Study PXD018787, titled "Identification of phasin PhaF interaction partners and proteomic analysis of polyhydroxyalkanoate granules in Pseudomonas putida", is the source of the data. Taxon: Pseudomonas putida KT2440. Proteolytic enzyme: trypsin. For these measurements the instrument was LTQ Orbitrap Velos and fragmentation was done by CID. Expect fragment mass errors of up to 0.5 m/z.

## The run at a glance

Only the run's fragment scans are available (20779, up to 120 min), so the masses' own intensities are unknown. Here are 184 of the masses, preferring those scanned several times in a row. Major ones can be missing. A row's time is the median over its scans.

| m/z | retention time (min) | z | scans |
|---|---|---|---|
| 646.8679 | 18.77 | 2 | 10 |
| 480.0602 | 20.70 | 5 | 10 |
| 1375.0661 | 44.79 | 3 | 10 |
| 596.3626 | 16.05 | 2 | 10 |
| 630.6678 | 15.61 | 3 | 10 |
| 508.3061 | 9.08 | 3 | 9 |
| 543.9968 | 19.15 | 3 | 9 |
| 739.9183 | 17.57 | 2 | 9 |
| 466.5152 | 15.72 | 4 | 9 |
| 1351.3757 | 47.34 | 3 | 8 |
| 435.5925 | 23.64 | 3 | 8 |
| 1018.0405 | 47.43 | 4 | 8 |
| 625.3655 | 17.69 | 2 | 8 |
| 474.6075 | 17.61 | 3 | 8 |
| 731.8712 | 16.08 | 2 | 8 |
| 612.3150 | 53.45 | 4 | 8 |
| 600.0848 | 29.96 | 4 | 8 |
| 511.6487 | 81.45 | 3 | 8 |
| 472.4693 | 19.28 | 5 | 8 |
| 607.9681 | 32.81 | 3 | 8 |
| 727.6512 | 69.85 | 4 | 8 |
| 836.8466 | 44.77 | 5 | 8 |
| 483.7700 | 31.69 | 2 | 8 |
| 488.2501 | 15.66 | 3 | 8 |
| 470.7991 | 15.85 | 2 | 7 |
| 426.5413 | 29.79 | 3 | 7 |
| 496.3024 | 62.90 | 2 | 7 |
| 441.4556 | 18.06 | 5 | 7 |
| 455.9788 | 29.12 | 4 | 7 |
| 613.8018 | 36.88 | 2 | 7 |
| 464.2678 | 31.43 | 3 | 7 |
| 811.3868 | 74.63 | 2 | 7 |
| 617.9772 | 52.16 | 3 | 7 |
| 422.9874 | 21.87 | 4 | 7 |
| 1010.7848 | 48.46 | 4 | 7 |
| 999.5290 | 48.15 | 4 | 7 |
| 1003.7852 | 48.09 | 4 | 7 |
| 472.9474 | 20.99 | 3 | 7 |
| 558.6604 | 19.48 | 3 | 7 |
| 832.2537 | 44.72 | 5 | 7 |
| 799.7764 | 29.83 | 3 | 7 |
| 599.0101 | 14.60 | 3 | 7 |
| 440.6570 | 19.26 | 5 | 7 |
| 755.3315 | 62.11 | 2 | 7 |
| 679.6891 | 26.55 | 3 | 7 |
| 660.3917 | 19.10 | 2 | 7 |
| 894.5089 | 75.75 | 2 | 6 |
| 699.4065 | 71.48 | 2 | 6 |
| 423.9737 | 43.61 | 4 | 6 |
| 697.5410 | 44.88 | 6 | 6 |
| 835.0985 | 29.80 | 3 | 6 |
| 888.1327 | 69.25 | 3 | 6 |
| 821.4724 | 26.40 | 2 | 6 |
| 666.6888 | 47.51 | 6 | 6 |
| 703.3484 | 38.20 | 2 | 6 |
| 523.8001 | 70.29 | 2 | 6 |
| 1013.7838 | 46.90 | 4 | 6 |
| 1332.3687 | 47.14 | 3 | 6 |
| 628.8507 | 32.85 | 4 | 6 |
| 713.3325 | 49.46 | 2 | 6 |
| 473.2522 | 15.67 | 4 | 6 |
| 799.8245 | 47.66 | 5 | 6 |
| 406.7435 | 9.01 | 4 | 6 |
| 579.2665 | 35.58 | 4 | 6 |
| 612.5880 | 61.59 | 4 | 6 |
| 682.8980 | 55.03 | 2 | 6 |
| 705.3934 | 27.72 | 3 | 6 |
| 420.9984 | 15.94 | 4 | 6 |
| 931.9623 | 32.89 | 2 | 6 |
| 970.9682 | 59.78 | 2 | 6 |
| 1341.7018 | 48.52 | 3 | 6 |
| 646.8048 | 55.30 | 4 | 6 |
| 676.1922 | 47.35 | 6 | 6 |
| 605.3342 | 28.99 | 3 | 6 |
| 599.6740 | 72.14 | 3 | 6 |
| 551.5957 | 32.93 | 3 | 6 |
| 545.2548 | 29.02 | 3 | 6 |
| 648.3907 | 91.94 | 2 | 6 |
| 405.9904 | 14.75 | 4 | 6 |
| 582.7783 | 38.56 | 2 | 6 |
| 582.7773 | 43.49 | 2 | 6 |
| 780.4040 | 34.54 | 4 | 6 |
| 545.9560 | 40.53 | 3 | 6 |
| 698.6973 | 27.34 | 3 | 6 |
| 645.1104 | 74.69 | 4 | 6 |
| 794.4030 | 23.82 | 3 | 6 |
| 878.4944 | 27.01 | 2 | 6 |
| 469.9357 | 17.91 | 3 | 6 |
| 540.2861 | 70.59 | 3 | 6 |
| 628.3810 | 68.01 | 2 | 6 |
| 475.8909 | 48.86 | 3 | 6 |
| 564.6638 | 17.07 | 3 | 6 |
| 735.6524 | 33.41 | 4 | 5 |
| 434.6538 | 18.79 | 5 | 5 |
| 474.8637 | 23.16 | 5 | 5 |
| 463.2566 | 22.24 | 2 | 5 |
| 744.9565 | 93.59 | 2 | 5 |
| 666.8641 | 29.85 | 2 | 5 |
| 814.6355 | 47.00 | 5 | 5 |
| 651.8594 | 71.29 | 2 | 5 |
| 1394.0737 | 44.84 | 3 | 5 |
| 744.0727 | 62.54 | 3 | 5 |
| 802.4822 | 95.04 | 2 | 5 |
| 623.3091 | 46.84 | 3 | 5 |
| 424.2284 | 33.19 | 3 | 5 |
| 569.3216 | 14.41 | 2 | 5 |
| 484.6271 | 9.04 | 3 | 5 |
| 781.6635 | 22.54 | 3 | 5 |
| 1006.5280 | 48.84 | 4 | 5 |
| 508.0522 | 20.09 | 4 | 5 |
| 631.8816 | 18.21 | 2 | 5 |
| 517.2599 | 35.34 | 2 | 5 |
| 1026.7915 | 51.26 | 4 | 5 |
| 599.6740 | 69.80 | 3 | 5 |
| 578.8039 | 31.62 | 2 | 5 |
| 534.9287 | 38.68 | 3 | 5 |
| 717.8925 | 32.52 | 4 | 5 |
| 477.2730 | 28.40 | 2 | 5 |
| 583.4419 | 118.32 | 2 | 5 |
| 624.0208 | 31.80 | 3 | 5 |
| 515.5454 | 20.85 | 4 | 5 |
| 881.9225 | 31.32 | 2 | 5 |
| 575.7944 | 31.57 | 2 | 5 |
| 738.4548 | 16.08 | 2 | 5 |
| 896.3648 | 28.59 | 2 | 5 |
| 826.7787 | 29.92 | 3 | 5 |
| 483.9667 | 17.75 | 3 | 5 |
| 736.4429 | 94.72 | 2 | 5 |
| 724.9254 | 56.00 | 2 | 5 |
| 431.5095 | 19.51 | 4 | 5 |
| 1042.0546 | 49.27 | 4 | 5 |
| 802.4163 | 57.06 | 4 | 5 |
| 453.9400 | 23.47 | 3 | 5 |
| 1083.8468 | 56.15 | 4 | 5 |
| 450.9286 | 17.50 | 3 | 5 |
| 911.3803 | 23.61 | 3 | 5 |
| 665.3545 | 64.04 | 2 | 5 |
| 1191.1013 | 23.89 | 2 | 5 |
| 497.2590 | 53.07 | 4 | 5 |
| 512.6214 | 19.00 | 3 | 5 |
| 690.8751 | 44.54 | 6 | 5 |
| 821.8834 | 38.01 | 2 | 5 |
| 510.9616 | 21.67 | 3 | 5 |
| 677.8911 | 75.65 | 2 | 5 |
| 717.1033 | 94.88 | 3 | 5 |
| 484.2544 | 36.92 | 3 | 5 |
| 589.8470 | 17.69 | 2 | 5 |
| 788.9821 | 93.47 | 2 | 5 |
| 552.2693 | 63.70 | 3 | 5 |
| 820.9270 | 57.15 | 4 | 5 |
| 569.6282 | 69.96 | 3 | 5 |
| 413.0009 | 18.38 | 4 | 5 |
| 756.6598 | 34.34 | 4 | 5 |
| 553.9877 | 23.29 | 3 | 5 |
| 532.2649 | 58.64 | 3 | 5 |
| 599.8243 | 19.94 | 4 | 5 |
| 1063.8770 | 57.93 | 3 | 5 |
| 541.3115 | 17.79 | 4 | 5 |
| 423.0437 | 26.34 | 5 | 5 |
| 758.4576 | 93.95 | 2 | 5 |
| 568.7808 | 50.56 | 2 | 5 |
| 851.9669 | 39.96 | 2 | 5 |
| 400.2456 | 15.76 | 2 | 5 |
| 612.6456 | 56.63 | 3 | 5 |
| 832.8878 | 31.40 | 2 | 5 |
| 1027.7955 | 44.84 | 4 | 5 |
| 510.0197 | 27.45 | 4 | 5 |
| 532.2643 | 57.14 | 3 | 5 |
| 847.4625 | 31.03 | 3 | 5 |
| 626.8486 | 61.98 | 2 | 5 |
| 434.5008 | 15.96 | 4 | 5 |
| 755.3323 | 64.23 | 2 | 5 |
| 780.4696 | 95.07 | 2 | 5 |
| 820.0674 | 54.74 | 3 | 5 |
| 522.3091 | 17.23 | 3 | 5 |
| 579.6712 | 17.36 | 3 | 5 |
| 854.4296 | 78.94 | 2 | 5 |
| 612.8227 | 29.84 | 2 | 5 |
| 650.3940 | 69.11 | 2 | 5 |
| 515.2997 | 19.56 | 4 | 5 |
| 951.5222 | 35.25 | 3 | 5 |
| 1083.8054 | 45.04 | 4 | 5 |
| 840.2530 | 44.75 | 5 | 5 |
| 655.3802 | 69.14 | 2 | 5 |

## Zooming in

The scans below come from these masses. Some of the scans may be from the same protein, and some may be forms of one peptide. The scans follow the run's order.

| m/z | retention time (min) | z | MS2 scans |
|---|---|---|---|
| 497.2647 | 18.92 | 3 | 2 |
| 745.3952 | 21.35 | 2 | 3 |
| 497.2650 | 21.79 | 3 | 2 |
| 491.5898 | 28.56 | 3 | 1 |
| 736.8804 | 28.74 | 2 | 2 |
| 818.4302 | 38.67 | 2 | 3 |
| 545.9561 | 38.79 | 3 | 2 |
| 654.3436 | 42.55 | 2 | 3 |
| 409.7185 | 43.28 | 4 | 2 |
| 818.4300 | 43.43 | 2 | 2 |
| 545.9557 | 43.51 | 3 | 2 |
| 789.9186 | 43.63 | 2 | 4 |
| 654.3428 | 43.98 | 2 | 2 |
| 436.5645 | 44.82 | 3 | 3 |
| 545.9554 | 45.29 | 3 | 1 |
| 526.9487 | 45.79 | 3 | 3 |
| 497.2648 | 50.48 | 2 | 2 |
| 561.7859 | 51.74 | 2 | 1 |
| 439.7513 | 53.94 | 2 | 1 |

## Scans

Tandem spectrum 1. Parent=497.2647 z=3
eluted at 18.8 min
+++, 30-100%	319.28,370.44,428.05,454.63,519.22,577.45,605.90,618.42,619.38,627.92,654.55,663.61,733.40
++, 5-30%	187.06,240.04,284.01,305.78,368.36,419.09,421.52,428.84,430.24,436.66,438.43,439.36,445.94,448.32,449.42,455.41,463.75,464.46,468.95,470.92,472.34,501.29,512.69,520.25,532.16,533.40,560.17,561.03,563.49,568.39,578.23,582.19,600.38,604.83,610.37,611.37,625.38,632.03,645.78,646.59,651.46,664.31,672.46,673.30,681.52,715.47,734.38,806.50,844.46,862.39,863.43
Matched peaks: y3 +TAK 319.28, y4 +E 448.32, y5 +A 519.22, y6 +V 618.42, y7 +D 733.40, y8 +E 862.39, y12^2+ 645.78, y13^2+ +A 681.52, y13^3+ 454.63, b8^2+ 436.66, y5-H2O 501.29, b6-H2O 610.37, b6-NH3 611.37, b7-H2O^2+ 370.44, b11-H2O^2+ 577.45, b12-H2O^2+ 627.92, b13-H2O^2+ 663.61, y6-H2O or a6 600.38, b13^2+ or y13-H2O^2+ 672.46, y5 isotope 520.25, y6 isotope 619.38, y7 isotope 734.38, y8 isotope 863.43
What it could be:
1. QAKKTAEDVAETAK, near certain, 99%
Protein: Polyhydroxyalkanoate granule-associated protein GA2 (PP_5007, Q88D21)

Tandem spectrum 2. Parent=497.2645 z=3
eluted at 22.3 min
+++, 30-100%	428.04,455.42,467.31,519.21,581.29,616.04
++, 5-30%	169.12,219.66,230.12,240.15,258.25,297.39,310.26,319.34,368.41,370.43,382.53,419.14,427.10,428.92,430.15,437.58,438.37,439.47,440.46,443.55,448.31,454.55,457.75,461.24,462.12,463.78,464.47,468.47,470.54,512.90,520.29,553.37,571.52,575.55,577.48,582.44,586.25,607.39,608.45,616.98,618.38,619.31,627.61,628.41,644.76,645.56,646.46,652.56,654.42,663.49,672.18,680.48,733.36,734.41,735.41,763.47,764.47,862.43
The same precursor as scan 1, but 4 min later. Recurring here: scan 1's y3, y4, y5, y6, y7 and y8.
Matched peaks: y3 +TAK 319.34, y4 +E 448.31, y5 +A 519.21, y6 +V 618.38, y7 +D 733.36, y8 +E 862.43, y9^2+ +A 467.31, b6 628.41, b11^2+ 586.25, b4-H2O 438.37, b7-H2O^2+ 370.43, b11-H2O^2+ 577.48, b13-H2O^2+ 663.49, y5 isotope 520.29, y7 isotope 734.41
What it could be:
1. QAKKTAEDVAETAK, near certain, 99%
Protein: Polyhydroxyalkanoate granule-associated protein GA2 (PP_5007, Q88D21)

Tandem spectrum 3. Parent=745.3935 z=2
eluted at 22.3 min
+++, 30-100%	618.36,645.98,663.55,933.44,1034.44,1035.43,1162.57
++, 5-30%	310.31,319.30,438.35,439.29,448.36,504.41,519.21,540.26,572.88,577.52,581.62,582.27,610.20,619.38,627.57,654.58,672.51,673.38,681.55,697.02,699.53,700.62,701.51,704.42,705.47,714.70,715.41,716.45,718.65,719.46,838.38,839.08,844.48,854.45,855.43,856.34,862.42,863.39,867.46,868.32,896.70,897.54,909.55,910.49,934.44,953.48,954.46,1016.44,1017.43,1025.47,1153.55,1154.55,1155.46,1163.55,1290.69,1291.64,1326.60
The same neutral mass as scan 1, at another charge, but 4 min later. Shared peaks include scan 1's y3, y4, y5, y6, y8, y12^2+ and y13^2+.
Matched peaks: y3 +TAK 319.30, y4 +E 448.36, y5 +A 519.21, y6 +V 618.36, y8 +ED 862.42, y9 +A 933.44, y10 +T 1034.44, y11 +K 1162.57, y12 +K 1290.69, y12^2+ 645.98, y13^2+ +A 681.55, y7-H2O 715.41, y10-H2O 1016.44, y11-H2O^2+ 572.88, b3-H2O 310.31, b4-H2O 438.35, b4-NH3 439.29, b5-NH3 540.26, b6-H2O 610.20, b8-H2O 854.45, b8-NH3 855.43, b9-H2O 953.48, b9-NH3 954.46, b10-NH3 1025.47, b11-H2O 1153.55, b11-NH3 1154.55, b13-NH3 1326.60, b13^2+ or y13-H2O^2+ 672.51, y6 isotope 619.38, b8-NH3 isotope 856.34, y8 isotope 863.39, y9 isotope 934.44, y10 isotope 1035.43, b11-NH3 isotope 1155.46, y11 isotope 1163.55, y12 isotope 1291.64
What it could be:
1. QAKKTAEDVAETAK, near certain, 99%
Protein: Polyhydroxyalkanoate granule-associated protein GA2 (PP_5007, Q88D21)

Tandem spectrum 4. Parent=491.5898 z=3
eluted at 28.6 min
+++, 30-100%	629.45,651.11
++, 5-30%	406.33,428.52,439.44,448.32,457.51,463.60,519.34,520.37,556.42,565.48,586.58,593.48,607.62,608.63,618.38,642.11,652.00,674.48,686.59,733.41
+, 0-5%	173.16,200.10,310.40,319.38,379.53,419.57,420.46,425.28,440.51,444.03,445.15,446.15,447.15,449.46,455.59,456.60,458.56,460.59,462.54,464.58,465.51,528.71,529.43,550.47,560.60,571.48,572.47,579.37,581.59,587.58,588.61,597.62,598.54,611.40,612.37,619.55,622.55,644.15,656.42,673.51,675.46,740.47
Relative to scan 2, the neutral mass is about 17.02 Da lighter. Shared peaks include scan 2's y4, y5, y6 and y7. Moved by the same mass: scan 2's b6 to 611.40.
Matched peaks: y4 448.32, y5 +A 519.34, y6 +V 618.38, y7 +D 733.41, b6 611.40, b7 +E 740.47, b8^2+ +D 428.52, y5 isotope 520.37, y6 isotope 619.55
What it could be:
1. [Gln->pyro-Glu]-QAKKTAEDVAETAK, near certain, 99%
Protein: Polyhydroxyalkanoate granule-associated protein GA2 (PP_5007, Q88D21)

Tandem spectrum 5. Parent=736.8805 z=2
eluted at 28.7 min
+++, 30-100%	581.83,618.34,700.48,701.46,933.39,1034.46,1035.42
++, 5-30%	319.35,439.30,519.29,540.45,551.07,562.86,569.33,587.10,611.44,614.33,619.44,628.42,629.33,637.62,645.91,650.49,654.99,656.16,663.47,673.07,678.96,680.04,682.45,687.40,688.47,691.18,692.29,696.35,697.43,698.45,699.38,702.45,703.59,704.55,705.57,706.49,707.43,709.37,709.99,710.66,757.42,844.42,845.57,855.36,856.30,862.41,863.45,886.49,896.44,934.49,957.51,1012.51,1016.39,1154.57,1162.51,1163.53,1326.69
Same neutral mass as scan 4, at another charge and at about the same time. Recurring here: scan 4's b6, y5 and y6.
Matched peaks: y5 519.29, y6 +V 618.34, y8 +ED 862.41, y9 +A 933.39, y10 +T 1034.46, y11 +K 1162.51, y11^2+ 581.83, y12^2+ +K 645.91, b4 439.30, b6 +TA 611.44, b8 +ED 855.36, b11 +VAE 1154.57, b13 +TA 1326.69, y6 isotope 619.44, b8 isotope 856.30, y8 isotope 863.45, y9 isotope 934.49, y10 isotope 1035.42, y11 isotope 1163.53
What it could be:
1. [Gln->pyro-Glu]-QAKKTAEDVAETAK, near certain, 99%
Protein: Polyhydroxyalkanoate granule-associated protein GA2 (PP_5007, Q88D21)

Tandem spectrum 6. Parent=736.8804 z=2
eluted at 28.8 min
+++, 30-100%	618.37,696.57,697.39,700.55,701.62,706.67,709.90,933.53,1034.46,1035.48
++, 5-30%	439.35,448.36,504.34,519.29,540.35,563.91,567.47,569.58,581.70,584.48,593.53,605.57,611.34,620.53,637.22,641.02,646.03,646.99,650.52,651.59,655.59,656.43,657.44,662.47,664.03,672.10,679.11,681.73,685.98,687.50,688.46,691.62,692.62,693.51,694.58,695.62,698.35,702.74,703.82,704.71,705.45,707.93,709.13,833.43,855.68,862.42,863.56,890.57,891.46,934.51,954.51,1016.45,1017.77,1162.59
Same precursor as scan 5 and at about the same time. Shared peaks include scan 5's b6, y5, y6, y8, y9, y10, y11 and y12^2+.
Matched peaks: y4 448.36, y5 +A 519.29, y6 +V 618.37, y8 +ED 862.42, y9 +A 933.53, y10 +T 1034.46, y11 +K 1162.59, y12^2+ +K 646.03, b4 439.35, b5 +T 540.35, b6 +A 611.34, b9 +EDV 954.51, y9 isotope 934.51, y10 isotope 1035.48
What it could be:
1. [Gln->pyro-Glu]-QAKKTAEDVAETAK, near certain, 99%
Protein: Polyhydroxyalkanoate granule-associated protein GA2 (PP_5007, Q88D21)

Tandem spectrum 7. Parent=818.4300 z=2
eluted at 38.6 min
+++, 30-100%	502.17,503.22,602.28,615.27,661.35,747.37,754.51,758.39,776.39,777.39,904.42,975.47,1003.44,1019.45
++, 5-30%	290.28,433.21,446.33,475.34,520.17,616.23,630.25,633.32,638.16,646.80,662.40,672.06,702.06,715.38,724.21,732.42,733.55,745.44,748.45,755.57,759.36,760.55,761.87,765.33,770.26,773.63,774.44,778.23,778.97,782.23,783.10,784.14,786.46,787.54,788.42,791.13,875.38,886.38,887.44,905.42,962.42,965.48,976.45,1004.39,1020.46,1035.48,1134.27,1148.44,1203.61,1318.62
Matched peaks: y4 475.34, y6 +GE 661.35, y7 +D 776.39, y8 +K 904.42, y9 +V 1003.44, y11 +SL 1203.61, y11^2+ 602.28, y12 +D 1318.62, b3 +[Carbamidomethyl]-LFD 433.21, b4 +S 520.17, b5 +L 633.32, b6 +V 732.42, b8 +KD 975.47, b13^2+ 745.44, y8-H2O 886.38, b5-H2O 615.27, b4-H2O or y9^2+ 502.17, b5-H2O isotope 616.23, y6 isotope 662.40, y7 isotope 777.39, y8 isotope 905.42, b8 isotope 976.45, y9 isotope 1004.39
What it could be:
1. [Carbamidomethyl]-LFDSLVKDGEKAEK, likely, 70%
Protein: Polyhydroxyalkanoate granule-associated protein GA2 (PP_5007, Q88D21), if the peptide is right

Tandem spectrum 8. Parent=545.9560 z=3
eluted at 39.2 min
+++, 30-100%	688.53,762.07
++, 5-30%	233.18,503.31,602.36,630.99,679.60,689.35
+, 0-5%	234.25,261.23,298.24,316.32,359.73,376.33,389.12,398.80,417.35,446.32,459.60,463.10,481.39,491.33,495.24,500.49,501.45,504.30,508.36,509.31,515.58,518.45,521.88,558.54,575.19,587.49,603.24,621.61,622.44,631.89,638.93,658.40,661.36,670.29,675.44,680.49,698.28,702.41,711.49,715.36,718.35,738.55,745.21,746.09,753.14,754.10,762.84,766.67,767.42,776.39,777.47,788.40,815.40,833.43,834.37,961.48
Matched peaks: y5 661.36, y6 +G 718.35, y6^2+ 359.73, y7 +D 833.43, y7^2+ 417.35, y8^2+ +K 481.39, y10^2+ +LV 587.49, y11^2+ +S 630.99, y12^2+ +D 688.53, y13^2+ +F 762.07, b2 +LF 261.23, b3 +D 376.33, b6 +SLV 675.44, y12-H2O^2+ 679.60, a2 233.18, y7 isotope 834.37
What it could be:
1. LFDSLVKDGEK[Carbamidomethyl]AEK, long shot, 25%
2. LFDSLVKDGE[Carbamidomethyl]KAEK, long shot, 25%
3. LFDSLVKDGEKAE[Carbamidomethyl]K, long shot, 20%
The doubt is over which residue is modified.
Protein: Polyhydroxyalkanoate granule-associated protein GA2 (PP_5007, Q88D21), if the peptide is right

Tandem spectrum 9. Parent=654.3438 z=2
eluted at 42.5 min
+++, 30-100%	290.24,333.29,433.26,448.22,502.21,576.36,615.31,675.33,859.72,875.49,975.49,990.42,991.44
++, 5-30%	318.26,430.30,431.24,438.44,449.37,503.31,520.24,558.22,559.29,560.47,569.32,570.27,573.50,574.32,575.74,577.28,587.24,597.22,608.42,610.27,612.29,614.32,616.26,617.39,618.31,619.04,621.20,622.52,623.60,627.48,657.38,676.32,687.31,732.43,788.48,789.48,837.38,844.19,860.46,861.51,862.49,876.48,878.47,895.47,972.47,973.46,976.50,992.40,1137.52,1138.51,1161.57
Matched peaks: y3 +GEK 333.29, y4 +D 448.22, y5 +K 576.36, y6 +V 675.33, y7 +L 788.48, y8 +S 875.49, y8^2+ 438.44, y9 +D 990.42, y10 +F 1137.52, y10^2+ 569.32, b2 +[Carbamidomethyl]-LF 318.26, b3 +D 433.26, b4 +S 520.24, b6 +LV 732.43, b7 +K 860.46, b8 +D 975.49, b10 +GE 1161.57, y6-H2O 657.38, y9-H2O 972.47, b4-H2O 502.21, b5-H2O 615.31, a2 290.24, y4 isotope 449.37, b4-H2O isotope 503.31, y5 isotope 577.28, y6 isotope 676.32, y7 isotope 789.48, b7 isotope 861.51, y8 isotope 876.48, b8 isotope 976.50, y9 isotope 991.44, y10 isotope 1138.51
What it could be:
1. [Carbamidomethyl]-LFDSLVKDGEK, very likely, 85%
Protein: Polyhydroxyalkanoate granule-associated protein GA2 (PP_5007, Q88D21)

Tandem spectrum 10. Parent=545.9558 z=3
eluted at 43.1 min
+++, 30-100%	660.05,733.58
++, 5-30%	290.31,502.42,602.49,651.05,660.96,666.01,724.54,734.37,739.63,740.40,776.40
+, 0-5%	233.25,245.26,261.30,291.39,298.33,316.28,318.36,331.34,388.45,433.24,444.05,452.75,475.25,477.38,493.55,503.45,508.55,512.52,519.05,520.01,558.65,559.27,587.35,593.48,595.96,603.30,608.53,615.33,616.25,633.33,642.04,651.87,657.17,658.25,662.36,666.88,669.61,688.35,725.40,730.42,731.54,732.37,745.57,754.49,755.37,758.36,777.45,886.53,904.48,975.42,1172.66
Compared with scan 9, this peptide measures about 328.17 Da heavier. Shared peaks include that scan's b2 and b3. Shifted by that mass, divided by the ion's charge: scan 9's y4 to 776.40 (y7 here), y5 to 904.48 (y8 here), y8^2+ to 602.49 (y11^2+ here), y10^2+ to 733.58 (y13^2+ here).
Matched peaks: y4 475.25, y6^2+ +GE 331.34, y7 +D 776.40, y8 +K 904.48, y8^2+ 452.75, y11^2+ +SLV 602.49, y12^2+ +D 660.05, y13^2+ +F 733.58, b2 +[Carbamidomethyl]-LF 318.36, b3 +D 433.24, b13^2+ 745.57, y12-H2O^2+ 651.05, y13-H2O^2+ 724.54, b5-H2O 615.33, a2 290.31, y7 isotope 777.45
What it could be:
1. [Carbamidomethyl]-LFDSLVKDGEKAEK, very likely, 85%
Protein: Polyhydroxyalkanoate granule-associated protein GA2 (PP_5007, Q88D21)

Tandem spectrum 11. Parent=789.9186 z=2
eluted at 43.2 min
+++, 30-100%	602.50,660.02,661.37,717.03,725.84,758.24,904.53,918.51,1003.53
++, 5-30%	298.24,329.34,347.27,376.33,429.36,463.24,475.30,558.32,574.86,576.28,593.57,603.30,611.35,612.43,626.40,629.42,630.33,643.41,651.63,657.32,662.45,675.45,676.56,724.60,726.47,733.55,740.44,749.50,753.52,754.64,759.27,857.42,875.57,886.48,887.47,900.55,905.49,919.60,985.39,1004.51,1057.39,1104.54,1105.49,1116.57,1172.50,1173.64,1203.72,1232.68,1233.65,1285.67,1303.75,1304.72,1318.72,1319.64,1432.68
Against scan 10, this peptide measures about 57.02 Da lighter. The peaks in common include that scan's y4, y8, y11^2+, y12^2+ and y13^2+. Shifted by that mass, divided by the ion's charge: scan 10's b3 to 376.33, b13^2+ to 717.03.
Matched peaks: y3 +AEK 347.27, y4 +K 475.30, y6 +GE 661.37, y8 +KD 904.53, y9 +V 1003.53, y10 +L 1116.57, y11 +S 1203.72, y11^2+ 602.50, y12 +D 1318.72, y12^2+ 660.02, y13^2+ +F 733.55, b3 +LFD 376.33, b4 +S 463.24, b5 +L 576.28, b6 +V 675.45, b8 +KD 918.51, b10 +GE 1104.54, b11 +K 1232.68, b12 +A 1303.75, b13 +E 1432.68, b13^2+ 717.03, y8-H2O 886.48, y13-H2O^2+ 724.60, b5-H2O 558.32, b6-H2O 657.32, b8-H2O 900.55, b12-H2O 1285.67, y6 isotope 662.45, b6 isotope 676.56, y8 isotope 905.49, b8 isotope 919.60, y9 isotope 1004.51, b10 isotope 1105.49, b11 isotope 1233.65
What it could be:
1. LFDSLVKDGEKAEK, near certain, 99%
Protein: Polyhydroxyalkanoate granule-associated protein GA2 (PP_5007, Q88D21)

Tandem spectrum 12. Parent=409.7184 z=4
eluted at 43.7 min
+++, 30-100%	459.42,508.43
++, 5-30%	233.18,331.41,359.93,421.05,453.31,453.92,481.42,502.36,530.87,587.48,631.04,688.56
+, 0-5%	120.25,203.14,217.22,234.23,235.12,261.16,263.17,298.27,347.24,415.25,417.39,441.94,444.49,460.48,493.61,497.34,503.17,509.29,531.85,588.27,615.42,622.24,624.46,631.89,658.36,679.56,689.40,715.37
Matched peaks: y5^2+ 331.41, y6^2+ +G 359.93, y8^2+ +KD 481.42, y9^2+ +V 530.87, y10^2+ +L 587.48, y11^2+ +S 631.04, y11^3+ 421.05, y12^2+ +D 688.56, y12^3+ 459.42, y13^3+ +F 508.43, b2 +LF 261.16, y13-H2O^3+ 502.36, a2 233.18
What it could be:
1. LFDSLVKDGEK[Carbamidomethyl]AEK, long shot, 35%
2. LFDSLVKDGE[Carbamidomethyl]KAEK, long shot, 25%
3. LFDSLVKD[Carbamidomethyl]GEKAEK, long shot, 10%
4. LFDSLVKDGEKAE[Carbamidomethyl]K, long shot, 5%
The doubt is over which residue is modified.
Protein: Polyhydroxyalkanoate granule-associated protein GA2 (PP_5007, Q88D21), if the peptide is right

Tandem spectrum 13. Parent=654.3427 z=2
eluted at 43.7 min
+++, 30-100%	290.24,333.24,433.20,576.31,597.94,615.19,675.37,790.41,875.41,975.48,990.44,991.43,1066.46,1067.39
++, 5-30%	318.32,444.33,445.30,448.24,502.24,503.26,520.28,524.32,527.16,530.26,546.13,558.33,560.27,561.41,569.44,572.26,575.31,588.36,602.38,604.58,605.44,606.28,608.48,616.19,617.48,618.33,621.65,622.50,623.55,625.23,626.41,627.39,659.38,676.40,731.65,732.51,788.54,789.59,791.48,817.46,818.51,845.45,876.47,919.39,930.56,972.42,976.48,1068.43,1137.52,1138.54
Same precursor as scan 9. The peaks in common include that scan's y4, y5, y6, y7, y8, y9, y10 and y10^2+.
Matched peaks: y3 +GEK 333.24, y4 +D 448.24, y5 +K 576.31, y6 +V 675.37, y7 +L 788.54, y8 +S 875.41, y9 +D 990.44, y10 +F 1137.52, y10^2+ 569.44, b2 +[Carbamidomethyl]-LF 318.32, b3 +D 433.20, b4 +S 520.28, b6 +LV 732.51, b8 +KD 975.48, y5-H2O 558.33, b4-H2O 502.24, a2 290.24, y6 isotope 676.40, y7 isotope 789.59, y8 isotope 876.47, b8 isotope 976.48, y9 isotope 991.43, y10 isotope 1138.54
What it could be:
1. [Carbamidomethyl]-LFDSLVKDGEK, likely, 80%
Protein: Polyhydroxyalkanoate granule-associated protein GA2 (PP_5007, Q88D21), if the peptide is right

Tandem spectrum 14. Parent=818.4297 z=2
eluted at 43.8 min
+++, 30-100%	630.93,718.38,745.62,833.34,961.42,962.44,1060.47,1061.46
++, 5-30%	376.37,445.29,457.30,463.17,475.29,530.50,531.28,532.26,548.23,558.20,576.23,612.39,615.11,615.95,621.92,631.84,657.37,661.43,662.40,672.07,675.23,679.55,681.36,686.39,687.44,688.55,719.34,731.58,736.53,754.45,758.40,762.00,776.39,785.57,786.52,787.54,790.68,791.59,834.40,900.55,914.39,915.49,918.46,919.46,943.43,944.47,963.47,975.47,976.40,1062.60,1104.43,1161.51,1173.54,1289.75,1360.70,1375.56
Relative to scan 11, the neutral mass is about 57.02 Da heavier. Shared peaks include scan 11's b4, b5, b6, b8 and y4. Shifted by that mass, divided by the ion's charge: that scan's b10 to 1161.51, b11 to 1289.75, b12 to 1360.70, b13^2+ to 745.62, y6 to 718.38.
Matched peaks: y4 475.29, y5 +E[Carbamidomethyl] 661.43, y6 +G 718.38, y7 +D 833.34, y8 +K 961.42, y9 +V 1060.47, y10 +L 1173.54, y11^2+ +S 630.93, y12 +D 1375.56, y12^2+ 688.55, y13^2+ +F 762.00, b4 463.17, b5 +L 576.23, b6 +V 675.23, b8 +KD 918.46, b9 +G 975.47, b10 +E[Carbamidomethyl] 1161.51, b11 +K 1289.75, b12 +A 1360.70, b13^2+ +E 745.62, y8-H2O 943.43, b5-H2O 558.20, b6-H2O 657.37, a5 548.23, y5 isotope 662.40, y6 isotope 719.34, y7 isotope 834.40, b8 isotope 919.46, y8 isotope 962.44, b9 isotope 976.40, y9 isotope 1061.46
What it could be:
1. LFDSLVKDGE[Carbamidomethyl]KAEK, toss-up, 55%
2. LFDSLVKDGEK[Carbamidomethyl]AEK, long shot, 15%
The doubt is over which residue is modified.
Protein: Polyhydroxyalkanoate granule-associated protein GA2 (PP_5007, Q88D21), if the peptide is right

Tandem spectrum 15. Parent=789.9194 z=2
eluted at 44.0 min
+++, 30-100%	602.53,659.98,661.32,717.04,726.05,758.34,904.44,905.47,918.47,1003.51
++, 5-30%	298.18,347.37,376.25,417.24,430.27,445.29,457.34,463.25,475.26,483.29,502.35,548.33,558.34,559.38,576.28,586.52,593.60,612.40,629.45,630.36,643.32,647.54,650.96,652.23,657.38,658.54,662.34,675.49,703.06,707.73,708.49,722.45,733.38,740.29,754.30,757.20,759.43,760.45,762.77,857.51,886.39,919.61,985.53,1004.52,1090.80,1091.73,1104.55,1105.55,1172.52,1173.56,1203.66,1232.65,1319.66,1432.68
Same precursor as scan 11. Shared peaks include scan 11's y4, y6, y8, y9, y11, y11^2+, y12^2+ and y13^2+.
Matched peaks: y4 475.26, y6 +GE 661.32, y8 +KD 904.44, y9 +V 1003.51, y9^2+ 502.35, y11 +SL 1203.66, y11^2+ 602.53, y12^2+ +D 659.98, y13^2+ +F 733.38, b3 +LFD 376.25, b4 +S 463.25, b5 +L 576.28, b6 +V 675.49, b8 +KD 918.47, b10 +GE 1104.55, b11 +K 1232.65, b13 +AE 1432.68, b13^2+ 717.04, y6-H2O 643.32, y9-H2O 985.53, b5-H2O 558.34, b6-H2O 657.38, a5 548.33, b5-H2O isotope 559.38, y6 isotope 662.34, y8 isotope 905.47, b8 isotope 919.61, y9 isotope 1004.52, b10 isotope 1105.55
What it could be:
1. LFDSLVKDGEKAEK, near certain, 99%
Protein: Polyhydroxyalkanoate granule-associated protein GA2 (PP_5007, Q88D21)

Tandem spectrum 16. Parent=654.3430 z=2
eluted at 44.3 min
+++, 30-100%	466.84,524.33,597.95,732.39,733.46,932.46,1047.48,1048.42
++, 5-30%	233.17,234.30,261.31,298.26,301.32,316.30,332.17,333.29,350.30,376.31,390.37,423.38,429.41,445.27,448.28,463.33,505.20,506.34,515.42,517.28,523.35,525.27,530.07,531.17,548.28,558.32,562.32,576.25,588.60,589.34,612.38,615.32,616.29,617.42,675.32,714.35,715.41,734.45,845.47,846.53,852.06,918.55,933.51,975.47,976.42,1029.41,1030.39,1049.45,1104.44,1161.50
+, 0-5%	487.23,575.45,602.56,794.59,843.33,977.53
Matched peaks: y2 +E[Carbamidomethyl]K 333.29, y3 +G 390.37, y4 +D 505.20, y6 +VK 732.39, y7 +L 845.47, y7^2+ 423.38, y8 +S 932.46, y8^2+ 466.84, y9 +D 1047.48, y9^2+ 524.33, y10^2+ +F 597.95, b2 +LF 261.31, b3 +D 376.31, b4 +S 463.33, b5 +L 576.25, b6 +V 675.32, b8 +KD 918.55, b9 +G 975.47, b10 +E[Carbamidomethyl] 1161.50, y4-H2O 487.23, y5-H2O 615.32, y6-H2O 714.35, y9-H2O 1029.41, y9-H2O^2+ 515.42, b4-H2O 445.27, b5-H2O 558.32, a2 233.17, a5 548.28, y4 isotope 506.34, y6 isotope 733.46, y7 isotope 846.53, y8 isotope 933.51, b9 isotope 976.42, y9 isotope 1048.42
What it could be:
1. LFDSLVKDGE[Carbamidomethyl]K, toss-up, 50%
2. LFDSLVKD[Carbamidomethyl]GEK, long shot, 15%
3. LFDSLVK[Carbamidomethyl]DGEK, long shot, 10%
The doubt is over which residue is modified.
Protein: Polyhydroxyalkanoate granule-associated protein GA2 (PP_5007, Q88D21), if the peptide is right

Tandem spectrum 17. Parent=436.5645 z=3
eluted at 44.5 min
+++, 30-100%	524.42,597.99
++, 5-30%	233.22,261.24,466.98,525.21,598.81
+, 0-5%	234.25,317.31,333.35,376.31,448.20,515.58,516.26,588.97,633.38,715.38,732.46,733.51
Compared with scan 11, this peptide measures about 271.15 Da lighter. Shifted by that mass, divided by the ion's charge: that scan's y8 to 633.38 (y5 here), y9 to 732.46 (y6 here), y11^2+ to 466.98 (y8^2+ here), y12^2+ to 524.42 (y9^2+ here), y13^2+ to 597.99 (y10^2+ here).
Matched peaks: y3 +GEK 333.35, y5 +K[Carbamidomethyl]D 633.38, y6 +V 732.46, y8^2+ +SL 466.98, y9^2+ +D 524.42, y10^2+ +F 597.99, b2 +LF 261.24, y9-H2O^2+ 515.58, a2 233.22, y6 isotope 733.51
What it could be:
1. LFDSLVK[Carbamidomethyl]DGEK, toss-up, 60%
2. LFDSLVKDGE[Carbamidomethyl]K, long shot, 5%
The doubt is over which residue is modified.
Protein: Polyhydroxyalkanoate granule-associated protein GA2 (PP_5007, Q88D21), if the peptide is right

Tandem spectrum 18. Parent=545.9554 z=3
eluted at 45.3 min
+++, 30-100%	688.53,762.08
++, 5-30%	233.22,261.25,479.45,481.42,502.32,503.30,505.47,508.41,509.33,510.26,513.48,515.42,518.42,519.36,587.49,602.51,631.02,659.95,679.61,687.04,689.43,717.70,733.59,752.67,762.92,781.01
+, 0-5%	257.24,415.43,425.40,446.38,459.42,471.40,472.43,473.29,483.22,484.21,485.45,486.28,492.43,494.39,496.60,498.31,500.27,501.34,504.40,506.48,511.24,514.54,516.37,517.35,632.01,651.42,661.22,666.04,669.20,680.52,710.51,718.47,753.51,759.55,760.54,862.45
Matched peaks: y11^2+ 631.02, y12^2+ +D 688.53, y13^2+ +F 762.08, b2 +LF 261.25, y12-H2O^2+ 679.61, a2 233.22
What it could be:
1. LFDSLVKDGEK[Carbamidomethyl]AEK, long shot, 25%
2. LFDSLVKDGE[Carbamidomethyl]KAEK, long shot, 20%
3. LFDSLVKDGEKAE[Carbamidomethyl]K, long shot, 20%
4. LFDSLVK[Carbamidomethyl]DGEKAEK, long shot, 5%
The doubt is over which residue is modified.
Protein: Polyhydroxyalkanoate granule-associated protein GA2 (PP_5007, Q88D21), if the peptide is right

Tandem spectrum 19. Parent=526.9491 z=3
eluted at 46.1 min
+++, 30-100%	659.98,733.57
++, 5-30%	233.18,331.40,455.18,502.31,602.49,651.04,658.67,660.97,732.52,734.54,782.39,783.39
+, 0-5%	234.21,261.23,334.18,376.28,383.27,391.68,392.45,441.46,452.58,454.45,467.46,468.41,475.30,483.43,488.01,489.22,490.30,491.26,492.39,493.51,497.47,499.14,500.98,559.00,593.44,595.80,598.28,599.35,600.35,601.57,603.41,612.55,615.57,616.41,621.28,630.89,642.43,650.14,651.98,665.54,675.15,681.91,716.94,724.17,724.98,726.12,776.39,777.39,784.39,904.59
Same neutral mass as scan 15, in a different charge state, but 2 min later. Recurring here: scan 15's b13^2+, y4, y9^2+, y11^2+, y12^2+ and y13^2+.
Matched peaks: y4 475.30, y7 +DGE 776.39, y9^2+ +VK 502.31, y10^2+ +L 559.00, y11^2+ +S 602.49, y12^2+ +D 659.98, y13^2+ +F 733.57, b2 +LF 261.23, b13^2+ 716.94, y12-H2O^2+ 651.04, a2 233.18
What it could be:
1. LFDSLVKDGEKAEK, near certain, 99%
Protein: Polyhydroxyalkanoate granule-associated protein GA2 (PP_5007, Q88D21)

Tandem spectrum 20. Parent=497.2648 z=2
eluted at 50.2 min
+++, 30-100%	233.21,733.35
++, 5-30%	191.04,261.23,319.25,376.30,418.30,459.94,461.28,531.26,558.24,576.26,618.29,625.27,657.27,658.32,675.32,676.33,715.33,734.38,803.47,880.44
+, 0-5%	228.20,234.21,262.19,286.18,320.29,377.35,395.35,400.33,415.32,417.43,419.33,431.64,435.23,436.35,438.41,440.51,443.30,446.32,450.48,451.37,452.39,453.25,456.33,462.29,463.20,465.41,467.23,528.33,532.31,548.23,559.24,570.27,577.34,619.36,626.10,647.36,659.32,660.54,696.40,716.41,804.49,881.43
Compared with scan 11, this peptide measures about 585.31 Da lighter. Shared peaks include that scan's b3, b4, b5 and b6. Shifted by that mass: that scan's y8 to 319.25 (y3 here), y9 to 418.30 (y4 here), y10 to 531.26 (y5 here), y11 to 618.29 (y6 here), y12 to 733.35 (y7 here).
Matched peaks: y2 +DG 191.04, y3 +K 319.25, y4 +V 418.30, y5 +L 531.26, y6 +S 618.29, y7 +D 733.35, y8 +F 880.44, b2 +LF 261.23, b3 +D 376.30, b4 +S 463.20, b5 +L 576.26, b6 +V 675.32, b7 +K 803.47, b8^2+ +D 459.94, y7-H2O 715.33, b5-H2O 558.24, b6-H2O 657.27, a2 233.21, a4 435.23, a6 647.36, b3 isotope 377.35, y4 isotope 419.33, y5 isotope 532.31, b5-H2O isotope 559.24, b5 isotope 577.34, y6 isotope 619.36, b6 isotope 676.33, y7 isotope 734.38, b7 isotope 804.49, y8 isotope 881.43
What it could be:
1. LFDSLVKDG, near certain, 99%
Protein: Polyhydroxyalkanoate granule-associated protein GA2 (PP_5007, Q88D21)

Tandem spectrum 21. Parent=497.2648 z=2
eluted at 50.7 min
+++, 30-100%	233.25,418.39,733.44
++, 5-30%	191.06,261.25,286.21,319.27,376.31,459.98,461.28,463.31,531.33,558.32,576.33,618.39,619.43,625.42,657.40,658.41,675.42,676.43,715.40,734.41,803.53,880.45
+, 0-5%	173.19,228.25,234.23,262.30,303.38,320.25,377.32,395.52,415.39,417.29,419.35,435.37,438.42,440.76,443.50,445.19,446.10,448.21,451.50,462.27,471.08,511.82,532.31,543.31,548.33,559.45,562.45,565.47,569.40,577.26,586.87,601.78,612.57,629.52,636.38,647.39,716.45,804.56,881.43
The same precursor as scan 20. Recurring here: scan 20's b8^2+, y2, y3, y4, y5, y6, y7 and y8.
Matched peaks: y2 +DG 191.06, y3 +K 319.27, y4 +V 418.39, y5 +L 531.33, y6 +S 618.39, y7 +D 733.44, y8 +F 880.45, y8^2+ 440.76, b2 +LF 261.25, b3 +D 376.31, b4 +S 463.31, b5 +L 576.33, b6 +V 675.42, b7 +K 803.53, b8^2+ +D 459.98, y7-H2O 715.40, b4-H2O 445.19, b5-H2O 558.32, b6-H2O 657.40, a2 233.25, a5 548.33, a6 647.39, b3 isotope 377.32, y4 isotope 419.35, y5 isotope 532.31, b5-H2O isotope 559.45, b5 isotope 577.26, y6 isotope 619.43, b6 isotope 676.43, y7 isotope 734.41, b7 isotope 804.56, y8 isotope 881.43
What it could be:
1. LFDSLVKDG, near certain, 99%
Protein: Polyhydroxyalkanoate granule-associated protein GA2 (PP_5007, Q88D21)

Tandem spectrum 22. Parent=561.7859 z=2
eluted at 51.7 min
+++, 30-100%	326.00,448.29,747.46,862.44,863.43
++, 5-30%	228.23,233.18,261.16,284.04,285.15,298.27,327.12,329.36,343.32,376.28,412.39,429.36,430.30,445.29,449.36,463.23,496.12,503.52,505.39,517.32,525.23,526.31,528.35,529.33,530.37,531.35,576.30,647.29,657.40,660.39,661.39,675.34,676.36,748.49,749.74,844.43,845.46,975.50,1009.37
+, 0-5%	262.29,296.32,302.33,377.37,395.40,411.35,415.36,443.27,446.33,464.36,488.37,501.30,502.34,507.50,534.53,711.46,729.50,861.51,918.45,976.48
Relative to scan 20, the neutral mass is about 129.04 Da heavier. Shared peaks include that scan's b2, b3, b4, b5 and b6. Moved by the same mass: scan 20's y3 to 448.29 (y4 here), y5 to 660.39 (y6 here), y6 to 747.46 (y7 here), y7 to 862.44 (y8 here).
Matched peaks: y4 448.29, y6 +LV 660.39, y7 +S 747.46, y8 +D 862.44, y9^2+ +F 505.39, b2 +LF 261.16, b3 +D 376.28, b4 +S 463.23, b5 +L 576.30, b6 +V 675.34, b8 +KD 918.45, b9 +G 975.50, y4-H2O 430.30, y5-H2O 529.33, y7-H2O 729.50, y8-H2O 844.43, b4-H2O 445.29, b6-H2O 657.40, a2 233.18, b3 isotope 377.37, y4 isotope 449.36, b4 isotope 464.36, y6 isotope 661.39, b6 isotope 676.36, y7 isotope 748.49, y8 isotope 863.43, b9 isotope 976.48
What it could be:
1. LFDSLVKDGE, near certain, 99%
Protein: Polyhydroxyalkanoate granule-associated protein GA2 (PP_5007, Q88D21)

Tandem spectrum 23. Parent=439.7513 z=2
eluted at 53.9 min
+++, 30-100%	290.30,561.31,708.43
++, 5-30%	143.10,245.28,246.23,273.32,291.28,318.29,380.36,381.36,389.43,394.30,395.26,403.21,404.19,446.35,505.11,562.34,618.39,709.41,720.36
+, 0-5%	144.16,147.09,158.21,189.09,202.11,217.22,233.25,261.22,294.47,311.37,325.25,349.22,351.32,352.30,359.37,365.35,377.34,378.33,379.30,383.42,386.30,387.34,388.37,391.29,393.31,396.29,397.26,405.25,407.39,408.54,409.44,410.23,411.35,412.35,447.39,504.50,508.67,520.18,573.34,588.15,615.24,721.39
Matched peaks: y1 +K 147.09, y2 +V 246.23, y3 +L 359.37, y4 +S 446.35, y5 +D 561.31, y6 +F 708.43, b2 +[Carbamidomethyl]-LF 318.29, b4 +DS 520.18, a1 143.10, a2 290.30, y4 isotope 447.39, y5 isotope 562.34, y6 isotope 709.41
What it could be:
1. [Carbamidomethyl]-LFDSLVK, toss-up, 40%
Protein: Polyhydroxyalkanoate granule-associated protein GA2 (PP_5007, Q88D21), if the peptide is right

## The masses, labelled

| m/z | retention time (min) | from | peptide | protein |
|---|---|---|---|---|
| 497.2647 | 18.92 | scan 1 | QAKKTAEDVAETAK | Polyhydroxyalkanoate granule-associated protein GA2 (Q88D21) |
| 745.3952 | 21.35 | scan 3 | QAKKTAEDVAETAK | Polyhydroxyalkanoate granule-associated protein GA2 (Q88D21) |
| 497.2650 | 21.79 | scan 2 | QAKKTAEDVAETAK | Polyhydroxyalkanoate granule-associated protein GA2 (Q88D21) |
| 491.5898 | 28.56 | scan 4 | [Gln->pyro-Glu]-QAKKTAEDVAETAK | Polyhydroxyalkanoate granule-associated protein GA2 (Q88D21) |
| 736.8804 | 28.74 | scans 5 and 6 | [Gln->pyro-Glu]-QAKKTAEDVAETAK | Polyhydroxyalkanoate granule-associated protein GA2 (Q88D21) |
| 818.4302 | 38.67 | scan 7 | [Carbamidomethyl]-LFDSLVKDGEKAEK (uncertain) | Polyhydroxyalkanoate granule-associated protein GA2 (Q88D21), if the peptide is right |
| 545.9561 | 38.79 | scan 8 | LFDSLVKDGEK[Carbamidomethyl]AEK (only a guess) | Polyhydroxyalkanoate granule-associated protein GA2 (Q88D21), if the peptide is right |
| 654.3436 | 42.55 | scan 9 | [Carbamidomethyl]-LFDSLVKDGEK | Polyhydroxyalkanoate granule-associated protein GA2 (Q88D21) |
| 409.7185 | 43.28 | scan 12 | LFDSLVKDGEK[Carbamidomethyl]AEK (only a guess) | Polyhydroxyalkanoate granule-associated protein GA2 (Q88D21), if the peptide is right |
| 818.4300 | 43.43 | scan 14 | LFDSLVKDGE[Carbamidomethyl]KAEK (uncertain) | Polyhydroxyalkanoate granule-associated protein GA2 (Q88D21), if the peptide is right |
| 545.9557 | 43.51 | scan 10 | [Carbamidomethyl]-LFDSLVKDGEKAEK | Polyhydroxyalkanoate granule-associated protein GA2 (Q88D21) |
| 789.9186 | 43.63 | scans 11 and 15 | LFDSLVKDGEKAEK | Polyhydroxyalkanoate granule-associated protein GA2 (Q88D21) |
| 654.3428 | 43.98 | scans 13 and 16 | [Carbamidomethyl]-LFDSLVKDGEK (uncertain) | Polyhydroxyalkanoate granule-associated protein GA2 (Q88D21), if the peptide is right |
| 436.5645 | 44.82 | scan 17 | LFDSLVK[Carbamidomethyl]DGEK (uncertain) | Polyhydroxyalkanoate granule-associated protein GA2 (Q88D21), if the peptide is right |
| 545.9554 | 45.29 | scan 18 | LFDSLVKDGEK[Carbamidomethyl]AEK (only a guess) | Polyhydroxyalkanoate granule-associated protein GA2 (Q88D21), if the peptide is right |
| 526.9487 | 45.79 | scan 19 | LFDSLVKDGEKAEK | Polyhydroxyalkanoate granule-associated protein GA2 (Q88D21) |
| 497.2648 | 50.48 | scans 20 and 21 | LFDSLVKDG | Polyhydroxyalkanoate granule-associated protein GA2 (Q88D21) |
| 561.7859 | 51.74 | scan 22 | LFDSLVKDGE | Polyhydroxyalkanoate granule-associated protein GA2 (Q88D21) |
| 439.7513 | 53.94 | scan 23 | [Carbamidomethyl]-LFDSLVK (only a guess) | Polyhydroxyalkanoate granule-associated protein GA2 (Q88D21), if the peptide is right |

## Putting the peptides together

- Scans 1, 2, 3, 4, 5, 6, 9, 10, 11, 15, 19, 20, 21 and 22: 5 peptides of Polyhydroxyalkanoate granule-associated protein GA2 (PP_5007, Q88D21). These scans cover residues 43-70 of its 261 residues. Scans 7, 8, 12, 13, 14, 16, 17, 18 and 23 may belong here too.